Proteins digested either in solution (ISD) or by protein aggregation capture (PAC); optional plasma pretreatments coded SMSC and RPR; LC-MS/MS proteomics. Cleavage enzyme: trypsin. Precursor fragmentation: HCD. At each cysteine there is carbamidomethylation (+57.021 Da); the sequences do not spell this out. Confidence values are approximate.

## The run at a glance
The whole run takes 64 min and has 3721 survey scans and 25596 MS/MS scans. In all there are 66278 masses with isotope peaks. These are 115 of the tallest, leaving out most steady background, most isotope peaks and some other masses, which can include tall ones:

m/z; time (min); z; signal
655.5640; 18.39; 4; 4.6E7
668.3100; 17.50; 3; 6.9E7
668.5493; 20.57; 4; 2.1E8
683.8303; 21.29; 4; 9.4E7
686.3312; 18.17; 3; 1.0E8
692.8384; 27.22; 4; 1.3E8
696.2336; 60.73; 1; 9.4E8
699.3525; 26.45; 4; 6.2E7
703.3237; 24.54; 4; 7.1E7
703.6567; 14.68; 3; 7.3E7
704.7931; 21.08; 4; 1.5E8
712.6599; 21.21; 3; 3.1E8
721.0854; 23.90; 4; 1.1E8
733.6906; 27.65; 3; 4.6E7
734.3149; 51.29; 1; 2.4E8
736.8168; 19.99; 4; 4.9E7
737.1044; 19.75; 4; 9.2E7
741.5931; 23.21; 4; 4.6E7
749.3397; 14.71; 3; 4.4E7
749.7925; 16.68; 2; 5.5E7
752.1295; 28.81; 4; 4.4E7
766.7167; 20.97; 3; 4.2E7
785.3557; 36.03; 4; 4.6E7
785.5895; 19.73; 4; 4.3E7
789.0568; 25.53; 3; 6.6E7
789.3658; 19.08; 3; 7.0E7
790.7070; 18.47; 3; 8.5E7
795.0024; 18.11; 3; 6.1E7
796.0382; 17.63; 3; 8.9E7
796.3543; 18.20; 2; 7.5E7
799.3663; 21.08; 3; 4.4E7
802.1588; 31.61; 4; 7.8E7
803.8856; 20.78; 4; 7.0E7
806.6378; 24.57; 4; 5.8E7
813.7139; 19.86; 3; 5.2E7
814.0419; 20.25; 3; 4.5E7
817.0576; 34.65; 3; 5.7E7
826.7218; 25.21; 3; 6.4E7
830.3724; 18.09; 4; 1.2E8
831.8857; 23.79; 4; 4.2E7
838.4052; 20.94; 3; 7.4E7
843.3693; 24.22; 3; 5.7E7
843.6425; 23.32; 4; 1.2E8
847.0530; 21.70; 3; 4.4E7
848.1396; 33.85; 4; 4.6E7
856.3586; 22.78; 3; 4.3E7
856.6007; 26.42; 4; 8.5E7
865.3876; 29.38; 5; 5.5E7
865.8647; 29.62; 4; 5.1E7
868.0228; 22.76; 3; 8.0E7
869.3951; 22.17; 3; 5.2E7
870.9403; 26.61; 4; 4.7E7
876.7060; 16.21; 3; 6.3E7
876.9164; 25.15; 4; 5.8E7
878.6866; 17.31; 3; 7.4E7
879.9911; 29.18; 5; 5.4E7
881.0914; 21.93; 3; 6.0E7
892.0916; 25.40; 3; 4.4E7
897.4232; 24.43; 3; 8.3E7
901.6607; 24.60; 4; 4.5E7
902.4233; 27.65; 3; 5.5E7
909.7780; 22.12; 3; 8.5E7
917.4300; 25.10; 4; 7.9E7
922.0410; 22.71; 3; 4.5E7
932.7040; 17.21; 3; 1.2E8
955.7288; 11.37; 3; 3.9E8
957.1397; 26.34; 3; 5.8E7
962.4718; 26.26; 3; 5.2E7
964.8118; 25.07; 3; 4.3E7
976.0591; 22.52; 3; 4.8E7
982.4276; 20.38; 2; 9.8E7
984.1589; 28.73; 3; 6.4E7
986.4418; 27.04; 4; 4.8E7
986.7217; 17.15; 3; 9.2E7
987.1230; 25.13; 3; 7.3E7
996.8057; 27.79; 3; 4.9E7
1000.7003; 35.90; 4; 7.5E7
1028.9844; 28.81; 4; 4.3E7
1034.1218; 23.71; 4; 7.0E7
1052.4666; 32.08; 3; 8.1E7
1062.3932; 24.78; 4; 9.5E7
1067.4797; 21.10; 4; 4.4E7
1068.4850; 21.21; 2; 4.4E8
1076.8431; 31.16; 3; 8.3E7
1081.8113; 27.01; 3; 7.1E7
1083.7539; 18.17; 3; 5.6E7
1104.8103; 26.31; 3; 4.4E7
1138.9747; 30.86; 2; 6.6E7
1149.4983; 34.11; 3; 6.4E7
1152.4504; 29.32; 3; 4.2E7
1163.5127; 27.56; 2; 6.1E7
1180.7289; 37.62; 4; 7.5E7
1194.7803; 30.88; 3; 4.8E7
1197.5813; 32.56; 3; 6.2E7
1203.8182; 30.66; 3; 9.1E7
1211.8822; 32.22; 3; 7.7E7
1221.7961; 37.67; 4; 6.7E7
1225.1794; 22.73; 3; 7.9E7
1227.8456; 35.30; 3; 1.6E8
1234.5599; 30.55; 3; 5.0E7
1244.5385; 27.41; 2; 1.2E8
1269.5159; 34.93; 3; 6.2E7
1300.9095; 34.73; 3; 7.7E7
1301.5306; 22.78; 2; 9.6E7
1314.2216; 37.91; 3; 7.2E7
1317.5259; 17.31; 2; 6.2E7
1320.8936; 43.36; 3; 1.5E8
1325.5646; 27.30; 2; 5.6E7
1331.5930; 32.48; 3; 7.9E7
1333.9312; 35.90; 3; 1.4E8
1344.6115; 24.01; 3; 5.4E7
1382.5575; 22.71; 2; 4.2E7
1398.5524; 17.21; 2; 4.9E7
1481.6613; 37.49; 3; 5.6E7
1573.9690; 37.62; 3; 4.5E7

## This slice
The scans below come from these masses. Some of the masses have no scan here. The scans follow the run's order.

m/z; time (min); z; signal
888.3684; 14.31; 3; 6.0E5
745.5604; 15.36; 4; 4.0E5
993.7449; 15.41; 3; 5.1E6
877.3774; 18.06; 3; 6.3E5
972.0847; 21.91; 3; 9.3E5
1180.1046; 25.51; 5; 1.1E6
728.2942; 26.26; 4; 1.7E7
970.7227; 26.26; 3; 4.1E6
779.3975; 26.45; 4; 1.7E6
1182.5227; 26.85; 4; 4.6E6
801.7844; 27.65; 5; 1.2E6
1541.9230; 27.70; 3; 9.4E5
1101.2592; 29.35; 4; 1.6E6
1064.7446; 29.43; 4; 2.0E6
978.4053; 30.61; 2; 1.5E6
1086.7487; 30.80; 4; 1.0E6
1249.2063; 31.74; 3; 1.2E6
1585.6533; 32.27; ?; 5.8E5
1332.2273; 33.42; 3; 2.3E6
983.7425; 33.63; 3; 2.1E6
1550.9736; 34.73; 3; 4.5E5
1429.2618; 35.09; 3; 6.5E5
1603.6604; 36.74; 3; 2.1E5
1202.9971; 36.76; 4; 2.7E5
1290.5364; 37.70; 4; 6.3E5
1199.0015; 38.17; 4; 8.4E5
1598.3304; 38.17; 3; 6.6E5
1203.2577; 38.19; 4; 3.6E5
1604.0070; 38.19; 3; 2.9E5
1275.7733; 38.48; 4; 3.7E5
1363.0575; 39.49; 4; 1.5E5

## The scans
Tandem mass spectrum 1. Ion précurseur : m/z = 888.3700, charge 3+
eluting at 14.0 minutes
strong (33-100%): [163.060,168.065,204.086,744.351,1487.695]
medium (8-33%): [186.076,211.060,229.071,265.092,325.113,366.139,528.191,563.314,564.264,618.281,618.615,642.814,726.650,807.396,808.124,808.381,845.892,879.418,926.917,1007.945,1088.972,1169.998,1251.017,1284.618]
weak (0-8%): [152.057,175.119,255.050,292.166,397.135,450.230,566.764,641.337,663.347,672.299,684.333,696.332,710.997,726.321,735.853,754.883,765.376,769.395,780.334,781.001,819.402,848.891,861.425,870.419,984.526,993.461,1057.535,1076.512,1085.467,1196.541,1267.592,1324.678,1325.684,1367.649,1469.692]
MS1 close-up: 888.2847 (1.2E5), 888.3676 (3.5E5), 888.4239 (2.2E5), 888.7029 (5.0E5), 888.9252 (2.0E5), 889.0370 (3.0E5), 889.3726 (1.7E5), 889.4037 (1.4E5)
Fragment matches:
y1: 175.119
y4: 450.230
y5: 563.314
y7: 765.376
y8: 879.418
y9: 993.461
b2: 292.166
ox HexNAc-2H2O: 168.065
ox HexNAc-H2O: 186.076
ox HexNAc: 204.086
ox HexHexNAc: 366.139
ox Hex2HexNAc: 528.191
Y2 3+: 564.264
Y3 3+: 618.281
Y0 2+: 642.814
Y4 3+: 672.299
Y5 3+: 726.321
Y1 2+: 744.351
Y2 2+: 845.892
Y3 2+: 926.917
Y4 2+: 1007.945
Y5 2+: 1088.972
Y0: 1284.618
Y1: 1487.695
Y3 3+ isotope: 618.615
Y5 3+ isotope: 726.650
Interpretation: YKN[Glycan:HexNAc2Hex6]NSDISSTR
ID confidence: high, 90%
Other candidates: nothing close

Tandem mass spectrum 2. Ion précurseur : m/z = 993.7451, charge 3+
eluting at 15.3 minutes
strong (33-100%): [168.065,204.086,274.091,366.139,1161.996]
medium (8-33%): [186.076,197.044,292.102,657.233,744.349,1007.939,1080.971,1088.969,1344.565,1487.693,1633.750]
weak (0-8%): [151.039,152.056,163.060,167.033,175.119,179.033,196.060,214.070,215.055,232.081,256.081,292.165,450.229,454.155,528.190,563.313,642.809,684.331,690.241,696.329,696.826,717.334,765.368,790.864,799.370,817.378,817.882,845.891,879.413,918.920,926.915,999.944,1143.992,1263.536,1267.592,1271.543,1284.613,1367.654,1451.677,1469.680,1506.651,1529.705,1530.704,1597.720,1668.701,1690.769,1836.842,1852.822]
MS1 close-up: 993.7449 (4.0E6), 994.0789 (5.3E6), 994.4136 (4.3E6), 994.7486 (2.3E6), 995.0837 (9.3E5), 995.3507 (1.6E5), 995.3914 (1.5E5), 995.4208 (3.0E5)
Fragment matches:
y1: 175.119
y4: 450.229
y5: 563.313
y7: 765.368
y8: 879.413
b2: 292.165
b7-H2O: 817.378
ox HexNAc-2H2O: 168.065
ox HexNAc-H2O: 186.076
ox HexNAc: 204.086
ox NeuAc-H2O: 274.091
ox NeuAc: 292.102
ox HexHexNAc: 366.139
ox Hex2HexNAc: 528.190
Y0 2+: 642.809
ox HexHexNAcNeuAc: 657.233
Y1 2+: 744.349
Y2 2+: 845.891
Y2+Fuc 2+: 918.920
Y3 2+: 926.915
Y4 2+: 1007.939
Y5 2+: 1088.969
Y0: 1284.613
Y1: 1487.693
Y1+Fuc: 1633.750
Y2: 1690.769
Y2+Fuc: 1836.842
Y3: 1852.822
Interpretation: YKN[Glycan:HexNAc3Hex4Fuc1NeuAc1]NSDISSTR
ID confidence: high, 90%
Other candidates: nothing close

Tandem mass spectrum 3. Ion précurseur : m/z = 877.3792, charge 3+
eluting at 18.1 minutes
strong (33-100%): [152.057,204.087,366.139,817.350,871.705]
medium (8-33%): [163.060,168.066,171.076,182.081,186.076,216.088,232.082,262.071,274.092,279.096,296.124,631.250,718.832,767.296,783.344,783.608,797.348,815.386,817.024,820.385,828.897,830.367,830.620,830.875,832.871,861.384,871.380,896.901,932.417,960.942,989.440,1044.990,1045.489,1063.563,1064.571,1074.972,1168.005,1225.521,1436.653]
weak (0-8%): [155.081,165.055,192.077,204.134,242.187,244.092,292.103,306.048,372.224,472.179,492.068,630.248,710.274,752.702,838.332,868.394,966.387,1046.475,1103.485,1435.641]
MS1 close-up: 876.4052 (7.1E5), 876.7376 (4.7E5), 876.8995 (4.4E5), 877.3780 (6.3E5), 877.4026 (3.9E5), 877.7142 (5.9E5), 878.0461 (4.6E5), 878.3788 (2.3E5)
Fragment matches:
y1: 182.081
y2: 296.124
y8: 710.274
y9: 767.296
y10: 838.332
y12: 966.387
b2: 242.187
b8: 815.386
b19 2+: 797.348
b20 2+: 832.871
b21 2+: 861.384
b22 2+: 896.901
b23 2+: 932.417
b25 2+: 989.440
b28 2+: 1074.972
b29 2+: 1103.485
b30 2+: 1168.005
y2-NH3: 279.096
precursor-H2O 3+: 871.380
precursor-NH3 3+: 871.705
internal-AGD: 244.092
Interpretation: LKTDNAGDQHGGGGGGGGGAGAAGGGGGGENY
ID confidence: high, 90%
Other candidates: nothing close

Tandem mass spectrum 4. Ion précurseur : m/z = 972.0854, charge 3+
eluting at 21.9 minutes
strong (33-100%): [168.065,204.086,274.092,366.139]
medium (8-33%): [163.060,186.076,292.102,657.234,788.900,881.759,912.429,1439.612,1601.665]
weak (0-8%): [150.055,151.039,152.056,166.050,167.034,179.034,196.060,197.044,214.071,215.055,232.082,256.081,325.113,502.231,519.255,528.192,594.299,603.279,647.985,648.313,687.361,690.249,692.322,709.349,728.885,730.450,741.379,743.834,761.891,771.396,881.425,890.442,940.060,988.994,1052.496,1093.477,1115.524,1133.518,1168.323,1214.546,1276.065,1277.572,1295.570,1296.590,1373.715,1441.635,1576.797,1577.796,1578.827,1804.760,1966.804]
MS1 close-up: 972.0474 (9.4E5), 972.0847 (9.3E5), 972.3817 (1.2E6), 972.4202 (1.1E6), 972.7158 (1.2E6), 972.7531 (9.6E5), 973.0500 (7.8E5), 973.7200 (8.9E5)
Fragment matches: no ion series assigned
Interpretation: unknown

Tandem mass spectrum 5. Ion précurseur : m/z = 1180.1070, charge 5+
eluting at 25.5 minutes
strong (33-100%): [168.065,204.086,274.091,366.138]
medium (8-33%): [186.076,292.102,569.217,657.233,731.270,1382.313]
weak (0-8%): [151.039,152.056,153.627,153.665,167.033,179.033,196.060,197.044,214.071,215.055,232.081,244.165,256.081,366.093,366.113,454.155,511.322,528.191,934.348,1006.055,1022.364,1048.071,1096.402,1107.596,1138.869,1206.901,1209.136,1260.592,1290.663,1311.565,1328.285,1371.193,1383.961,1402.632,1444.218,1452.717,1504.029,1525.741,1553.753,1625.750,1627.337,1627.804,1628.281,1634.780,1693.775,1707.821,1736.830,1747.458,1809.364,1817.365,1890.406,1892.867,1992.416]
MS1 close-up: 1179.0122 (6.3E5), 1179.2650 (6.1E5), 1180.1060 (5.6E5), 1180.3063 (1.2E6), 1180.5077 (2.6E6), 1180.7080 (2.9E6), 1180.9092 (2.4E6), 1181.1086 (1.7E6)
Fragment matches: no ion series assigned
Interpretation: no confident match

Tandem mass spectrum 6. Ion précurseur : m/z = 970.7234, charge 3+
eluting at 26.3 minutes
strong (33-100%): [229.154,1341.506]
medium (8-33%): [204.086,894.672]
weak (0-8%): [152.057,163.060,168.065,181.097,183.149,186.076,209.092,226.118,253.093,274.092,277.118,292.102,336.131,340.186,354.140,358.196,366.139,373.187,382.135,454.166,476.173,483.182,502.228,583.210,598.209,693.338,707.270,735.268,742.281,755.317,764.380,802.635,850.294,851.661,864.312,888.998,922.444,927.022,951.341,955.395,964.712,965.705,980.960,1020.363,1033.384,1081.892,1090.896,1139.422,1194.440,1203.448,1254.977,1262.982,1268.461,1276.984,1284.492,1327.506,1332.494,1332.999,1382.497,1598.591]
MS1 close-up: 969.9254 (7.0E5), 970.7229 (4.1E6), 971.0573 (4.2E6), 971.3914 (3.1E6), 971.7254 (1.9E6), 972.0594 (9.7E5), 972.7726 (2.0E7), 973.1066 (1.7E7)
Fragment matches:
y2: 229.154
y3: 358.196
b3: 354.140
b4: 483.182
b5: 598.209
b6: 735.268
b7: 850.294
b8: 951.341
b8 2+: 476.173
b10: 1139.422
b11: 1268.461
b12: 1382.497
b13 2+: 742.281
b14: 1598.591
b15 2+: 864.312
b18 2+: 1033.384
b19 2+: 1090.896
b21 2+: 1203.448
b22 2+: 1276.984
b23 2+: 1341.506
y3-H2O: 340.186
b3-H2O: 336.131
b9-H2O: 1020.363
b19-H2O 2+: 1081.892
b21-H2O 2+: 1194.440
b23-H2O 2+: 1332.494
b23-NH3 2+: 1332.999
a6: 707.270
precursor-H2O 3+: 964.712
internal-PQ: 226.118
internal-DH: 253.093
internal-FE: 277.118
internal-PQF: 373.187
internal-HED: 382.135
internal-SNHD: 454.166
internal-PQFE: 502.228
Interpretation: DTHEDHDTSTENTDESNHDPQFEPI
ID confidence: very high, 99%
Other candidates: nothing close

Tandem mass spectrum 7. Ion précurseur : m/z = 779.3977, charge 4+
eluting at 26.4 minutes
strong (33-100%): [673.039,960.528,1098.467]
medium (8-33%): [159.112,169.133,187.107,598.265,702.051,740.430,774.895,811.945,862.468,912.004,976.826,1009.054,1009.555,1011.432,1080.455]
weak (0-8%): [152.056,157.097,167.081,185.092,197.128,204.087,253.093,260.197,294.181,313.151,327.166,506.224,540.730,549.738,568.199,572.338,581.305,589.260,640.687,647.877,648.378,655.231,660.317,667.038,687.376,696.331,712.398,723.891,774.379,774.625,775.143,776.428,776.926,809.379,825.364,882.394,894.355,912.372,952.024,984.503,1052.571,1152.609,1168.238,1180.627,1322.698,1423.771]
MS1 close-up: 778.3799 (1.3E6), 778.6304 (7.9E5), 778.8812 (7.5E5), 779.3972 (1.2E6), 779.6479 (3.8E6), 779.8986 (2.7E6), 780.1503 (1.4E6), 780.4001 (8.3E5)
Fragment matches:
y2: 260.197
y5: 572.338
y7: 740.430
y12 2+: 647.877
y13 2+: 712.398
y14 2+: 776.428
y15 2+: 811.945
y16 2+: 862.468
y17 2+: 912.004
y18 2+: 960.528
y18 3+: 640.687
y19 2+: 1009.054
y19 3+: 673.039
y20 2+: 1052.571
y20 3+: 702.051
y28 3+: 976.826
b2: 187.107
b6: 581.305
b7: 696.331
b8: 825.364
b9: 882.394
b10: 1011.432
b10 2+: 506.224
b11: 1098.467
b11 2+: 549.738
b12 2+: 598.265
y18-NH3 2+: 952.024
b4-H2O: 327.166
b11-H2O: 1080.455
b11-H2O 2+: 540.730
b12-H2O 2+: 589.260
a2: 159.112
precursor-H2O 4+: 774.895
precursor-NH3 4+: 775.143
internal-SP-CO: 157.097
internal-SP-H2O: 167.081
internal-PV-CO: 169.133
internal-SP: 185.092
internal-PV: 197.128
internal-HD: 253.093
internal-PPV: 294.181
internal-PTN: 313.151
y12 2+ isotope: 648.378
y14 2+ isotope: 776.926
y19 2+ isotope: 1009.555
Interpretation: SVSAVHDEGESPPVTAQETTRPVPAPTNLK
ID confidence: very high, 99%
Other candidates: nothing close

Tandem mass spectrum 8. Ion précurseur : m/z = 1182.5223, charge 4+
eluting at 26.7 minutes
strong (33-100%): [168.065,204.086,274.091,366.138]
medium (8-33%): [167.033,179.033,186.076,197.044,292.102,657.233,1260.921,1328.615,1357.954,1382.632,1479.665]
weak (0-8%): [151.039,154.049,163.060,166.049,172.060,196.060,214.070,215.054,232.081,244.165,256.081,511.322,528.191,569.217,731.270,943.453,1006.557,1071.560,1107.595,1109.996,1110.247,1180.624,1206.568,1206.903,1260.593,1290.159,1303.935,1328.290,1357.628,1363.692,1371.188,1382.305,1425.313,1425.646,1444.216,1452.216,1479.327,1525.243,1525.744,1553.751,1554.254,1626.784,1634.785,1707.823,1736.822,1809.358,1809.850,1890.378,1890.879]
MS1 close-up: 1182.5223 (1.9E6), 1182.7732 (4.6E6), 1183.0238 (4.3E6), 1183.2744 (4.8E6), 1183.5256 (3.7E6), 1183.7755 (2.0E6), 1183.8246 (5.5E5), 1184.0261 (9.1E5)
Fragment matches: no ion series assigned
Interpretation: unknown

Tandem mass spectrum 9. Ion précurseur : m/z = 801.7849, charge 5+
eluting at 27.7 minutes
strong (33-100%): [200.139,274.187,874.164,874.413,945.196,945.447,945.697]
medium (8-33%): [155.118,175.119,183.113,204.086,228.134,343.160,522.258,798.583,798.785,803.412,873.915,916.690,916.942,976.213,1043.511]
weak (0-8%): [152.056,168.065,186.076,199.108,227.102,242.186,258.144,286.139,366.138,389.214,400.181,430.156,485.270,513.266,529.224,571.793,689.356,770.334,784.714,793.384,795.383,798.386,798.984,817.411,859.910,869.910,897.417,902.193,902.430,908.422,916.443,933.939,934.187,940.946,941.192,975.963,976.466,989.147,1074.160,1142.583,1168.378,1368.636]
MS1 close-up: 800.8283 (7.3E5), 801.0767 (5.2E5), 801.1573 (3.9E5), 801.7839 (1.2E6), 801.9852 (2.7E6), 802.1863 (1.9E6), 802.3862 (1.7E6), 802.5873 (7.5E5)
Fragment matches:
y1: 175.119
y2: 274.187
y3: 389.214
y6: 689.356
y7: 817.411
y9: 1043.511
y9 2+: 522.258
y10: 1142.583
y10 2+: 571.793
y24 3+: 908.422
b2: 228.134
b3: 343.160
b4: 400.181
b5: 513.266
y12-H2O: 1368.636
a2: 200.139
a5: 485.270
precursor-NH3 5+: 798.386
internal-IDG: 286.139
internal-GDQE: 430.156
precursor-NH3 5+ isotope: 798.583
precursor-NH3 5+ 2nd isotope: 798.785
precursor-NH3 5+ 3rd isotope: 798.984
Interpretation: NIDGIGDQEVIKPEN[Deamidated]GEHQDSTLKEDVPEQGKDDVR
ID confidence: low, 60%
Other candidates: nothing close

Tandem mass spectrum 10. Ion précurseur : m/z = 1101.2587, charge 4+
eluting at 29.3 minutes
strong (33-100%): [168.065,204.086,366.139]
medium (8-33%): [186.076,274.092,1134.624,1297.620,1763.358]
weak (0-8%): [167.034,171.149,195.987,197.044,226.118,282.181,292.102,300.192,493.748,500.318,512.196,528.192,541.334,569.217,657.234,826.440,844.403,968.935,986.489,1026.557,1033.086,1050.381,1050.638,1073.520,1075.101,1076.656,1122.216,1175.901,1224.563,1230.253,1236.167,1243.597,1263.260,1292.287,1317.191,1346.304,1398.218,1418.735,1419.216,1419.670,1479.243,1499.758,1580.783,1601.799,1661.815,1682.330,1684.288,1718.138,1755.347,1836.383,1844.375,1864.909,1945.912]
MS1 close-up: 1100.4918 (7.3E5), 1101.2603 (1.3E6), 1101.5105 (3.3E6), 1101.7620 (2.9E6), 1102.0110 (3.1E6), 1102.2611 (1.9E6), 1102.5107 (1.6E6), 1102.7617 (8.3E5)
Fragment matches:
y7: 826.440
y9: 1026.557
b3: 300.192
b6: 541.334
b3-H2O: 282.181
a2: 171.149
ox HexNAc-2H2O: 168.065
ox HexNAc-H2O: 186.076
ox HexNAc: 204.086
ox HexHexNAc: 366.139
ox HexHexNAcFuc: 512.196
ox Hex2HexNAc: 528.192
Y5 3+: 986.489
Y0 2+: 1033.086
Y1 2+: 1134.624
Y2 2+: 1236.167
Y3 2+: 1317.191
Y4 2+: 1398.218
Y5 2+: 1479.243
Interpretation: VVTVAALGTNISIHKDEIGK carrying about 2337 Da of N-glycan of unsettled composition
ID confidence: high, 90%
Other candidates: nothing close

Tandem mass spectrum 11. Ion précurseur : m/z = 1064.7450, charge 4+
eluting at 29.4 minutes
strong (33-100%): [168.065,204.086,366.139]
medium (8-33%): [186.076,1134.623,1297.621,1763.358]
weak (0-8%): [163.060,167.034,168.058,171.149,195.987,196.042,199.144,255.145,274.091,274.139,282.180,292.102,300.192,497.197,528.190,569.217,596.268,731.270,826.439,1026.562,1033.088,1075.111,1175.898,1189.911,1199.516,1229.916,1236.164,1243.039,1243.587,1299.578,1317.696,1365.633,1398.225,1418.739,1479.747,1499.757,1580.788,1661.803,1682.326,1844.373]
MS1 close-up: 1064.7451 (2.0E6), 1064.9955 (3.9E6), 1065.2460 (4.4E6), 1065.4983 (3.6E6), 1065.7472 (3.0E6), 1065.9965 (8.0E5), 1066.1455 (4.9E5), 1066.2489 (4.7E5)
Fragment matches:
y7: 826.439
y9: 1026.562
b2: 199.144
b3: 300.192
b3-H2O: 282.180
a2: 171.149
ox HexNAc-2H2O: 168.065
ox HexNAc-H2O: 186.076
ox HexNAc: 204.086
ox HexHexNAc: 366.139
ox Hex2HexNAc: 528.190
Y0 2+: 1033.088
Y1 2+: 1134.623
Y2 2+: 1236.164
Y4 2+: 1398.225
Interpretation: VVTVAALGTNISIHKDEIGK carrying about 2191 Da of N-glycan of unsettled composition
ID confidence: high, 90%
Other candidates: nothing close

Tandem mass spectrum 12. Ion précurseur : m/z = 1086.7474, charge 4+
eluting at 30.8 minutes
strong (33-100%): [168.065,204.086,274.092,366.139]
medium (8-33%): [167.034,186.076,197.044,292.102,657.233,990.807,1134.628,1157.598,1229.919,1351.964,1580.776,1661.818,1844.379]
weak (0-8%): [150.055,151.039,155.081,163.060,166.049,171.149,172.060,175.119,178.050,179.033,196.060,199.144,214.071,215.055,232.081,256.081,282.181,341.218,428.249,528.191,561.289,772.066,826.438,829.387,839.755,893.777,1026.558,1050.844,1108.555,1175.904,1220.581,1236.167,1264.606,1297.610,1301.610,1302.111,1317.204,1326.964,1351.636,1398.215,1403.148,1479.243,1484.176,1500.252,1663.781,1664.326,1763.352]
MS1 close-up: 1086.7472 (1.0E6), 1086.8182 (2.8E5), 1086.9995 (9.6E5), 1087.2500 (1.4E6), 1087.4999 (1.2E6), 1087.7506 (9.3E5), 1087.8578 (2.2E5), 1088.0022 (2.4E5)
Fragment matches:
y5: 561.289
y7: 826.438
y9: 1026.558
b2: 199.144
y4-H2O: 428.249
b3-H2O: 282.181
a2: 171.149
ox HexNAc-2H2O: 168.065
ox HexNAc-H2O: 186.076
ox HexNAc: 204.086
ox NeuAc-H2O: 274.092
ox NeuAc: 292.102
ox HexHexNAc: 366.139
ox Hex2HexNAc: 528.191
ox HexHexNAcNeuAc: 657.233
Y1 2+: 1134.628
Y2 2+: 1236.167
Y3 2+: 1317.204
Y4 2+: 1398.215
Y5 2+: 1479.243
Interpretation: VVTVAALGTN[Glycan:HexNAc5Hex6NeuAc1]ISIHKDEIGK
ID confidence: high, 90%
Other candidates: nothing close

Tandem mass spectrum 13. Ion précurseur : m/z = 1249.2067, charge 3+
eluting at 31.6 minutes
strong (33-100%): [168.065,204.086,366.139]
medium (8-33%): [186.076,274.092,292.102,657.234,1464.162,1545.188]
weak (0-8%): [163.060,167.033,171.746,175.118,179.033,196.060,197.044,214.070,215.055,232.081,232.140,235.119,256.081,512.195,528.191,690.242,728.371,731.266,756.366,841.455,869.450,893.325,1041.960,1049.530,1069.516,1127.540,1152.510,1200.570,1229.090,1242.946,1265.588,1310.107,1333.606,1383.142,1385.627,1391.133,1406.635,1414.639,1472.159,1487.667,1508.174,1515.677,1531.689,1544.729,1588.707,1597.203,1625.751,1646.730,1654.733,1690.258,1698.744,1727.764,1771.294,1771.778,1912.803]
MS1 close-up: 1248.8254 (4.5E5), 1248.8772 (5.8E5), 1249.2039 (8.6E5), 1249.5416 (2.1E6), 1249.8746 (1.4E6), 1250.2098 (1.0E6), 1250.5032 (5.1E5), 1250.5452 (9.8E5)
Fragment matches: no ion series assigned
Interpretation: no confident match

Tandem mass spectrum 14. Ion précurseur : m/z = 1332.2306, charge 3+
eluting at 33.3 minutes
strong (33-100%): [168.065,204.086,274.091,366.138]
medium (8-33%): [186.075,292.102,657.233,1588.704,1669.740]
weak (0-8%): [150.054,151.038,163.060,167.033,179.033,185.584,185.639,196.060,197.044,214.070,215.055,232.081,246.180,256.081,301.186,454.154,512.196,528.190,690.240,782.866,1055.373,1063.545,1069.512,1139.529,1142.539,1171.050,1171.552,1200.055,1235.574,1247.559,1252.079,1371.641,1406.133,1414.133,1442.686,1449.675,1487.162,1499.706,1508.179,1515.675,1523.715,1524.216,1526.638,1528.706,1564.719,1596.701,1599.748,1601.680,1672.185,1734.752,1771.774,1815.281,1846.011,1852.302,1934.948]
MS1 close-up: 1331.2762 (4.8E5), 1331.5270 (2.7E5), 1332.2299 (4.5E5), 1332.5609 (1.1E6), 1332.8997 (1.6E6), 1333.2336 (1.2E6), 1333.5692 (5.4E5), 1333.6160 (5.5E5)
Fragment matches: no ion series assigned
Interpretation: no reliable match

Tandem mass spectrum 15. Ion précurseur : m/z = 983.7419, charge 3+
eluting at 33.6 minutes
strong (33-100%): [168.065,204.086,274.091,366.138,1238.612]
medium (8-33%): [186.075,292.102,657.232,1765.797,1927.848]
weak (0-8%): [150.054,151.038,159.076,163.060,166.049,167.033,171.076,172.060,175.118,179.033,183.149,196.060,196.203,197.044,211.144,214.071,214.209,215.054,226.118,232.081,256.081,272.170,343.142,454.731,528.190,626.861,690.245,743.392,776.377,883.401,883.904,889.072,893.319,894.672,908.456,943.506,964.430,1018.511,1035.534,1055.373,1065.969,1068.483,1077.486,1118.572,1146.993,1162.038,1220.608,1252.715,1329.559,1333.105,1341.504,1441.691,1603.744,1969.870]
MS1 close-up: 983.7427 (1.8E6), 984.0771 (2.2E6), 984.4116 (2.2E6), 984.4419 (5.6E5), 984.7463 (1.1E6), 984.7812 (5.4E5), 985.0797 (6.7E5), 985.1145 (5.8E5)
Fragment matches: no ion series assigned
Interpretation: unassigned

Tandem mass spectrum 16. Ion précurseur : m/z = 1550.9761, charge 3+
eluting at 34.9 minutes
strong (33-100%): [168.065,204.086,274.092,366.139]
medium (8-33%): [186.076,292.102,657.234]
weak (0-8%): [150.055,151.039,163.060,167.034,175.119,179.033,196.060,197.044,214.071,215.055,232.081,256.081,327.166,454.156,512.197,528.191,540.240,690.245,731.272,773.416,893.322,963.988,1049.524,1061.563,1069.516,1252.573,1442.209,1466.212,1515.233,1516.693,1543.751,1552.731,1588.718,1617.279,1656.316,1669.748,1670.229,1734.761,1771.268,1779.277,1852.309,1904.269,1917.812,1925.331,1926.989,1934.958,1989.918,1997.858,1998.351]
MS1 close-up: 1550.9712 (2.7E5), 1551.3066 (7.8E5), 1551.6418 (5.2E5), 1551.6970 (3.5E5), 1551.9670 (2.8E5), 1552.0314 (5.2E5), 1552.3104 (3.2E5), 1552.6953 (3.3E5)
Fragment matches: no ion series assigned
Interpretation: no reliable match

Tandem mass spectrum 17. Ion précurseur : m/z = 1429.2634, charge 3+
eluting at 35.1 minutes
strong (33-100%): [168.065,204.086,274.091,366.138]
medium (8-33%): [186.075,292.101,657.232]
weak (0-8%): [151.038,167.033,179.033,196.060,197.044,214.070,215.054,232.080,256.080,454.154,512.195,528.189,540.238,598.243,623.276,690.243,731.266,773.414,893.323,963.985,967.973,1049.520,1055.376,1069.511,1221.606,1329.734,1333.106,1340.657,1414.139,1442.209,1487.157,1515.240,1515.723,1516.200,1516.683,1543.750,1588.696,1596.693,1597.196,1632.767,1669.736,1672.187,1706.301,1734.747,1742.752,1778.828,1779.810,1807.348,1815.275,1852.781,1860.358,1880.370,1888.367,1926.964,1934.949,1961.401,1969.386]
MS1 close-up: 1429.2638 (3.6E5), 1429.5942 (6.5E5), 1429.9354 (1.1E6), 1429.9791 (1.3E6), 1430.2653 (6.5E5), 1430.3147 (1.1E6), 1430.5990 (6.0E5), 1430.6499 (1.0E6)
Fragment matches: no ion series assigned
Interpretation: no peptide assigned

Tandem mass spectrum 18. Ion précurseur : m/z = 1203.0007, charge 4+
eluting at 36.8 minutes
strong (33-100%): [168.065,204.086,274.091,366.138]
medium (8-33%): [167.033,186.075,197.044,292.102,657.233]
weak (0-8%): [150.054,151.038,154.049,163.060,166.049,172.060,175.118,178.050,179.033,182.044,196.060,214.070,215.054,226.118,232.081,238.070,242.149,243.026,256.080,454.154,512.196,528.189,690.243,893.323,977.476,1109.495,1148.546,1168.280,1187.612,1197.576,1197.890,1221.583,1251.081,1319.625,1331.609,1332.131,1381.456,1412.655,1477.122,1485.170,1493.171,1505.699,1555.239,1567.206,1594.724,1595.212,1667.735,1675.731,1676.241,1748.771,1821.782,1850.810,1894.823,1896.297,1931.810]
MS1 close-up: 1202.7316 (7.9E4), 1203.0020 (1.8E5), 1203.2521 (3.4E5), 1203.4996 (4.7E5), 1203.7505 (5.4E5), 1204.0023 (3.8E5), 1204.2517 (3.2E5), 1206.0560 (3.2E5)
Fragment matches:
y1: 175.118
b2: 242.149
b9: 977.476
b11: 1187.612
ox HexNAc-2H2O: 168.065
ox HexNAc-H2O: 186.075
ox HexNAc: 204.086
ox NeuAc-H2O: 274.091
ox NeuAc: 292.102
ox HexHexNAc: 366.138
ox HexHexNAcFuc: 512.196
ox Hex2HexNAc: 528.189
ox HexHexNAcNeuAc: 657.233
Y1 2+: 1148.546
Y1+Fuc 2+: 1221.583
Y5 2+: 1493.171
internal-PQ: 226.118
Interpretation: IQMLSFAGEPLPQN[Glycan:HexNAc5Hex6Fuc1NeuAc2]SSM[Oxidation]AR
ID confidence: high, 90%
Other candidates: nothing close

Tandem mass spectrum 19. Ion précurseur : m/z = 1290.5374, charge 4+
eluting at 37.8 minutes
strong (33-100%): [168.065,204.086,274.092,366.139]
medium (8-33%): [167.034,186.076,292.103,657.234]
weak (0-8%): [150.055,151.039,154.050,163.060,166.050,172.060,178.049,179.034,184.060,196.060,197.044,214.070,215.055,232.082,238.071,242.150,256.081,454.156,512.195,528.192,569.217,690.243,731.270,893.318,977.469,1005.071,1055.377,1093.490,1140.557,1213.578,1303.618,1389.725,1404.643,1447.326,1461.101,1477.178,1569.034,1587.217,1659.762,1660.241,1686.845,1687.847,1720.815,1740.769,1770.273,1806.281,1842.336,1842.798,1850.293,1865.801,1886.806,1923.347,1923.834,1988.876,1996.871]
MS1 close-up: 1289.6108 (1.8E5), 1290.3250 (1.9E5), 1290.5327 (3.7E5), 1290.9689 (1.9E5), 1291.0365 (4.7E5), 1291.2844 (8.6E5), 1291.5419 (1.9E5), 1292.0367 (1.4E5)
Fragment matches: no ion series assigned
Interpretation: not identified

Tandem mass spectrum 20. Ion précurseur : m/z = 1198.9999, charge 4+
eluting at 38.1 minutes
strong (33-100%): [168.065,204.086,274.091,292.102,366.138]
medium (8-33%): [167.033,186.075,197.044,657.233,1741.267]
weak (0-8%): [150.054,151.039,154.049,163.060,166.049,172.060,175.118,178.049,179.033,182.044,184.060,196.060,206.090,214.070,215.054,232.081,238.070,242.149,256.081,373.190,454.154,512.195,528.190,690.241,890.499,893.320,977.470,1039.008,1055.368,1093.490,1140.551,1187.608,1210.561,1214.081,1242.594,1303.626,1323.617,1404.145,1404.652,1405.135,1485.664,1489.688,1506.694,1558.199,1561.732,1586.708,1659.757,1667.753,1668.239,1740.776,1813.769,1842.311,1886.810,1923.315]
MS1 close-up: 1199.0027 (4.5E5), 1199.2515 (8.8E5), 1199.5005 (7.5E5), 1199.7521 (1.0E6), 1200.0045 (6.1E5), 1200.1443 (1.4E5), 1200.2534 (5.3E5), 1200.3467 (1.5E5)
Fragment matches:
y1: 175.118
b2: 242.149
b3: 373.190
b9: 977.470
b11: 1187.608
ox HexNAc-2H2O: 168.065
ox HexNAc-H2O: 186.075
ox HexNAc: 204.086
ox NeuAc-H2O: 274.091
ox NeuAc: 292.102
ox HexHexNAc: 366.138
ox HexHexNAcFuc: 512.195
ox Hex2HexNAc: 528.190
ox HexHexNAcNeuAc: 657.233
Y0 2+: 1039.008
Y1 2+: 1140.551
Y4 2+: 1404.145
Y4 2+ isotope: 1404.652
Interpretation: IQMLSFAGEPLPQN[Glycan:HexNAc5Hex6Fuc1NeuAc2]SSMAR
ID confidence: high, 90%
Other candidates: nothing close

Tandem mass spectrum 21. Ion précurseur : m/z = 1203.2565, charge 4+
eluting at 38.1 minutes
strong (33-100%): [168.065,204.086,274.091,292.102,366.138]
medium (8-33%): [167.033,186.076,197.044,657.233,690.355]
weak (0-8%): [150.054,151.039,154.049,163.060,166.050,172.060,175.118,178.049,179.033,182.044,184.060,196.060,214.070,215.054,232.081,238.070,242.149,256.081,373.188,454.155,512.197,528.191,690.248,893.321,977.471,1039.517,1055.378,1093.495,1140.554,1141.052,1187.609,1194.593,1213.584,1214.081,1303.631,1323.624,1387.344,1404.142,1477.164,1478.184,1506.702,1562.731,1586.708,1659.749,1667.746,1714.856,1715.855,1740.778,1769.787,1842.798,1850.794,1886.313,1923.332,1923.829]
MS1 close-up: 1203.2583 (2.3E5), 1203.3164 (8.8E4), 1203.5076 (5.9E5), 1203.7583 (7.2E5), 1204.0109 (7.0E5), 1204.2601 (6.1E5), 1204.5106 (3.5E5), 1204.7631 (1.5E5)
Fragment matches:
y1: 175.118
b2: 242.149
b3: 373.188
b9: 977.471
b11: 1187.609
ox HexNAc-2H2O: 168.065
ox HexNAc-H2O: 186.076
ox HexNAc: 204.086
ox NeuAc-H2O: 274.091
ox NeuAc: 292.102
ox HexHexNAc: 366.138
ox HexHexNAcFuc: 512.197
ox Hex2HexNAc: 528.191
ox HexHexNAcNeuAc: 657.233
Y1 2+: 1140.554
Y1+Fuc 2+: 1213.584
Y4 2+: 1404.142
Y1 2+ isotope: 1141.052
Y1+Fuc 2+ isotope: 1214.081
Interpretation: IQMLSFAGEPLPQNSSMAR plus an N-glycan near 2733 Da; its composition is open
ID confidence: high, 90%
Other candidates: nothing close

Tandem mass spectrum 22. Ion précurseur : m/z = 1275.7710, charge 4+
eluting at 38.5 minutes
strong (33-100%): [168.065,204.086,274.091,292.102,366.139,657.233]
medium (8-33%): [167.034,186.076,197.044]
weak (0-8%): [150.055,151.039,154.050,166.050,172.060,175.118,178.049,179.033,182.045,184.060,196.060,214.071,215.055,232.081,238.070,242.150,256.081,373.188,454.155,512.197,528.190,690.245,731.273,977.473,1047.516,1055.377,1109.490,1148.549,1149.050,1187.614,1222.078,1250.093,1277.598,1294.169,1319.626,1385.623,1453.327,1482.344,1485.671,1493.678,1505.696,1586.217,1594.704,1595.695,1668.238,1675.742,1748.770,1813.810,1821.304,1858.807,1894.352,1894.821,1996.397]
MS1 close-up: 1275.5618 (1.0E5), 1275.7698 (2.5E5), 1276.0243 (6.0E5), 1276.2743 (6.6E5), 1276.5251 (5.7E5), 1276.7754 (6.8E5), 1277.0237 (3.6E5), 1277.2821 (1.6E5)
Fragment matches:
y1: 175.118
b2: 242.150
b3: 373.188
b9: 977.473
b11: 1187.614
ox HexNAc-2H2O: 168.065
ox HexNAc-H2O: 186.076
ox HexNAc: 204.086
ox NeuAc-H2O: 274.091
ox NeuAc: 292.102
ox HexHexNAc: 366.139
ox HexHexNAcFuc: 512.197
ox Hex2HexNAc: 528.190
ox HexHexNAcNeuAc: 657.233
Y1 2+: 1148.549
Y2 2+: 1250.093
Y1 2+ isotope: 1149.050
Interpretation: IQMLSFAGEPLPQN[Glycan:HexNAc5Hex6Fuc1NeuAc3]SSM[Oxidation]AR
ID confidence: high, 90%
Other candidates: nothing close

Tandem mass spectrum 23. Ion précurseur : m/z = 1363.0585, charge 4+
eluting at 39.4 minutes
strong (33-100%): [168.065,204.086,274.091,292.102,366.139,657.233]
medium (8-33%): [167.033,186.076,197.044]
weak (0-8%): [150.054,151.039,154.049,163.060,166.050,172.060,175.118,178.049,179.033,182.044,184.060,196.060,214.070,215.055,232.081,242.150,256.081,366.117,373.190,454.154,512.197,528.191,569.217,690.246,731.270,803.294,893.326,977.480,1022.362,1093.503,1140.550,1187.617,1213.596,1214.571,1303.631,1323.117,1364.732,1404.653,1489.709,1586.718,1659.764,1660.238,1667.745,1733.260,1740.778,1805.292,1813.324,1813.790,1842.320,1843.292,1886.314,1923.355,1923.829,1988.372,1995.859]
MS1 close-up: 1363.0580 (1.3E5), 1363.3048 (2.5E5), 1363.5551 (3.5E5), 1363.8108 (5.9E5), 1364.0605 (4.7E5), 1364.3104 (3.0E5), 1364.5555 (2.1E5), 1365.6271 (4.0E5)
Fragment matches:
y1: 175.118
b2: 242.150
b3: 373.190
b9: 977.480
b11: 1187.617
ox HexNAc-2H2O: 168.065
ox HexNAc-H2O: 186.076
ox HexNAc: 204.086
ox NeuAc-H2O: 274.091
ox NeuAc: 292.102
ox HexHexNAc: 366.139
ox HexHexNAcFuc: 512.197
ox Hex2HexNAc: 528.191
ox HexHexNAcNeuAc: 657.233
Y1 2+: 1140.550
Y3 2+: 1323.117
Interpretation: IQMLSFAGEPLPQN[Glycan:HexNAc6Hex7Fuc1NeuAc3]SSMAR
ID confidence: high, 90%
Other candidates: nothing close

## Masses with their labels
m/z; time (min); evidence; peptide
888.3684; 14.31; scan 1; YKN[Glycan:HexNAc2Hex6]NSDISSTR
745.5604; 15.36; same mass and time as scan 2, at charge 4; YKN[Glycan:HexNAc3Hex4Fuc1NeuAc1]NSDISSTR
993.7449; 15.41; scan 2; YKN[Glycan:HexNAc3Hex4Fuc1NeuAc1]NSDISSTR
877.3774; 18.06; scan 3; LKTDNAGDQHGGGGGGGGGAGAAGGGGGGENY
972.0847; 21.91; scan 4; not assigned
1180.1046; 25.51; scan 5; not assigned
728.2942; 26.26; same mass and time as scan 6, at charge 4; DTHEDHDTSTENTDESNHDPQFEPI
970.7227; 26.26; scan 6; DTHEDHDTSTENTDESNHDPQFEPI
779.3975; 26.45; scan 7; SVSAVHDEGESPPVTAQETTRPVPAPTNLK
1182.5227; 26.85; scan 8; not assigned
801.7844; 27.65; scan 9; NIDGIGDQEVIKPEN[Deamidated]GEHQDSTLKEDVPEQGKDDVR (uncertain)
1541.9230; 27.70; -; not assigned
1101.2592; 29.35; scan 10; VVTVAALGTNISIHKDEIGK with an N-glycan of about 2337 Da, composition not settled
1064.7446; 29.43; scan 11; VVTVAALGTNISIHKDEIGK plus an N-glycan near 2191 Da; its composition is open
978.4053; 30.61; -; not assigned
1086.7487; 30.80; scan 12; VVTVAALGTN[Glycan:HexNAc5Hex6NeuAc1]ISIHKDEIGK
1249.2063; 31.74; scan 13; not assigned
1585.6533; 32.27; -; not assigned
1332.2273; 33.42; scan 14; not assigned
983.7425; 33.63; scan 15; not assigned
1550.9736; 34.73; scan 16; not assigned
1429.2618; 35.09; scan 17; not assigned
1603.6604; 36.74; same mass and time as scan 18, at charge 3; IQMLSFAGEPLPQN[Glycan:HexNAc5Hex6Fuc1NeuAc2]SSM[Oxidation]AR
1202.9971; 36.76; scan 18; IQMLSFAGEPLPQN[Glycan:HexNAc5Hex6Fuc1NeuAc2]SSM[Oxidation]AR
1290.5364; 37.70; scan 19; not assigned
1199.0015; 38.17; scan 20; IQMLSFAGEPLPQN[Glycan:HexNAc5Hex6Fuc1NeuAc2]SSMAR
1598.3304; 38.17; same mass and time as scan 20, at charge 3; IQMLSFAGEPLPQN[Glycan:HexNAc5Hex6Fuc1NeuAc2]SSMAR
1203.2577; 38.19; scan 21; IQMLSFAGEPLPQNSSMAR with an N-glycan of about 2733 Da, composition not settled
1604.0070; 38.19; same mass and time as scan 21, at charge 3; IQMLSFAGEPLPQNSSMAR plus an N-glycan near 2733 Da; its composition is open
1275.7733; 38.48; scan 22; IQMLSFAGEPLPQN[Glycan:HexNAc5Hex6Fuc1NeuAc3]SSM[Oxidation]AR
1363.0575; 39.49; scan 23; IQMLSFAGEPLPQN[Glycan:HexNAc6Hex7Fuc1NeuAc3]SSMAR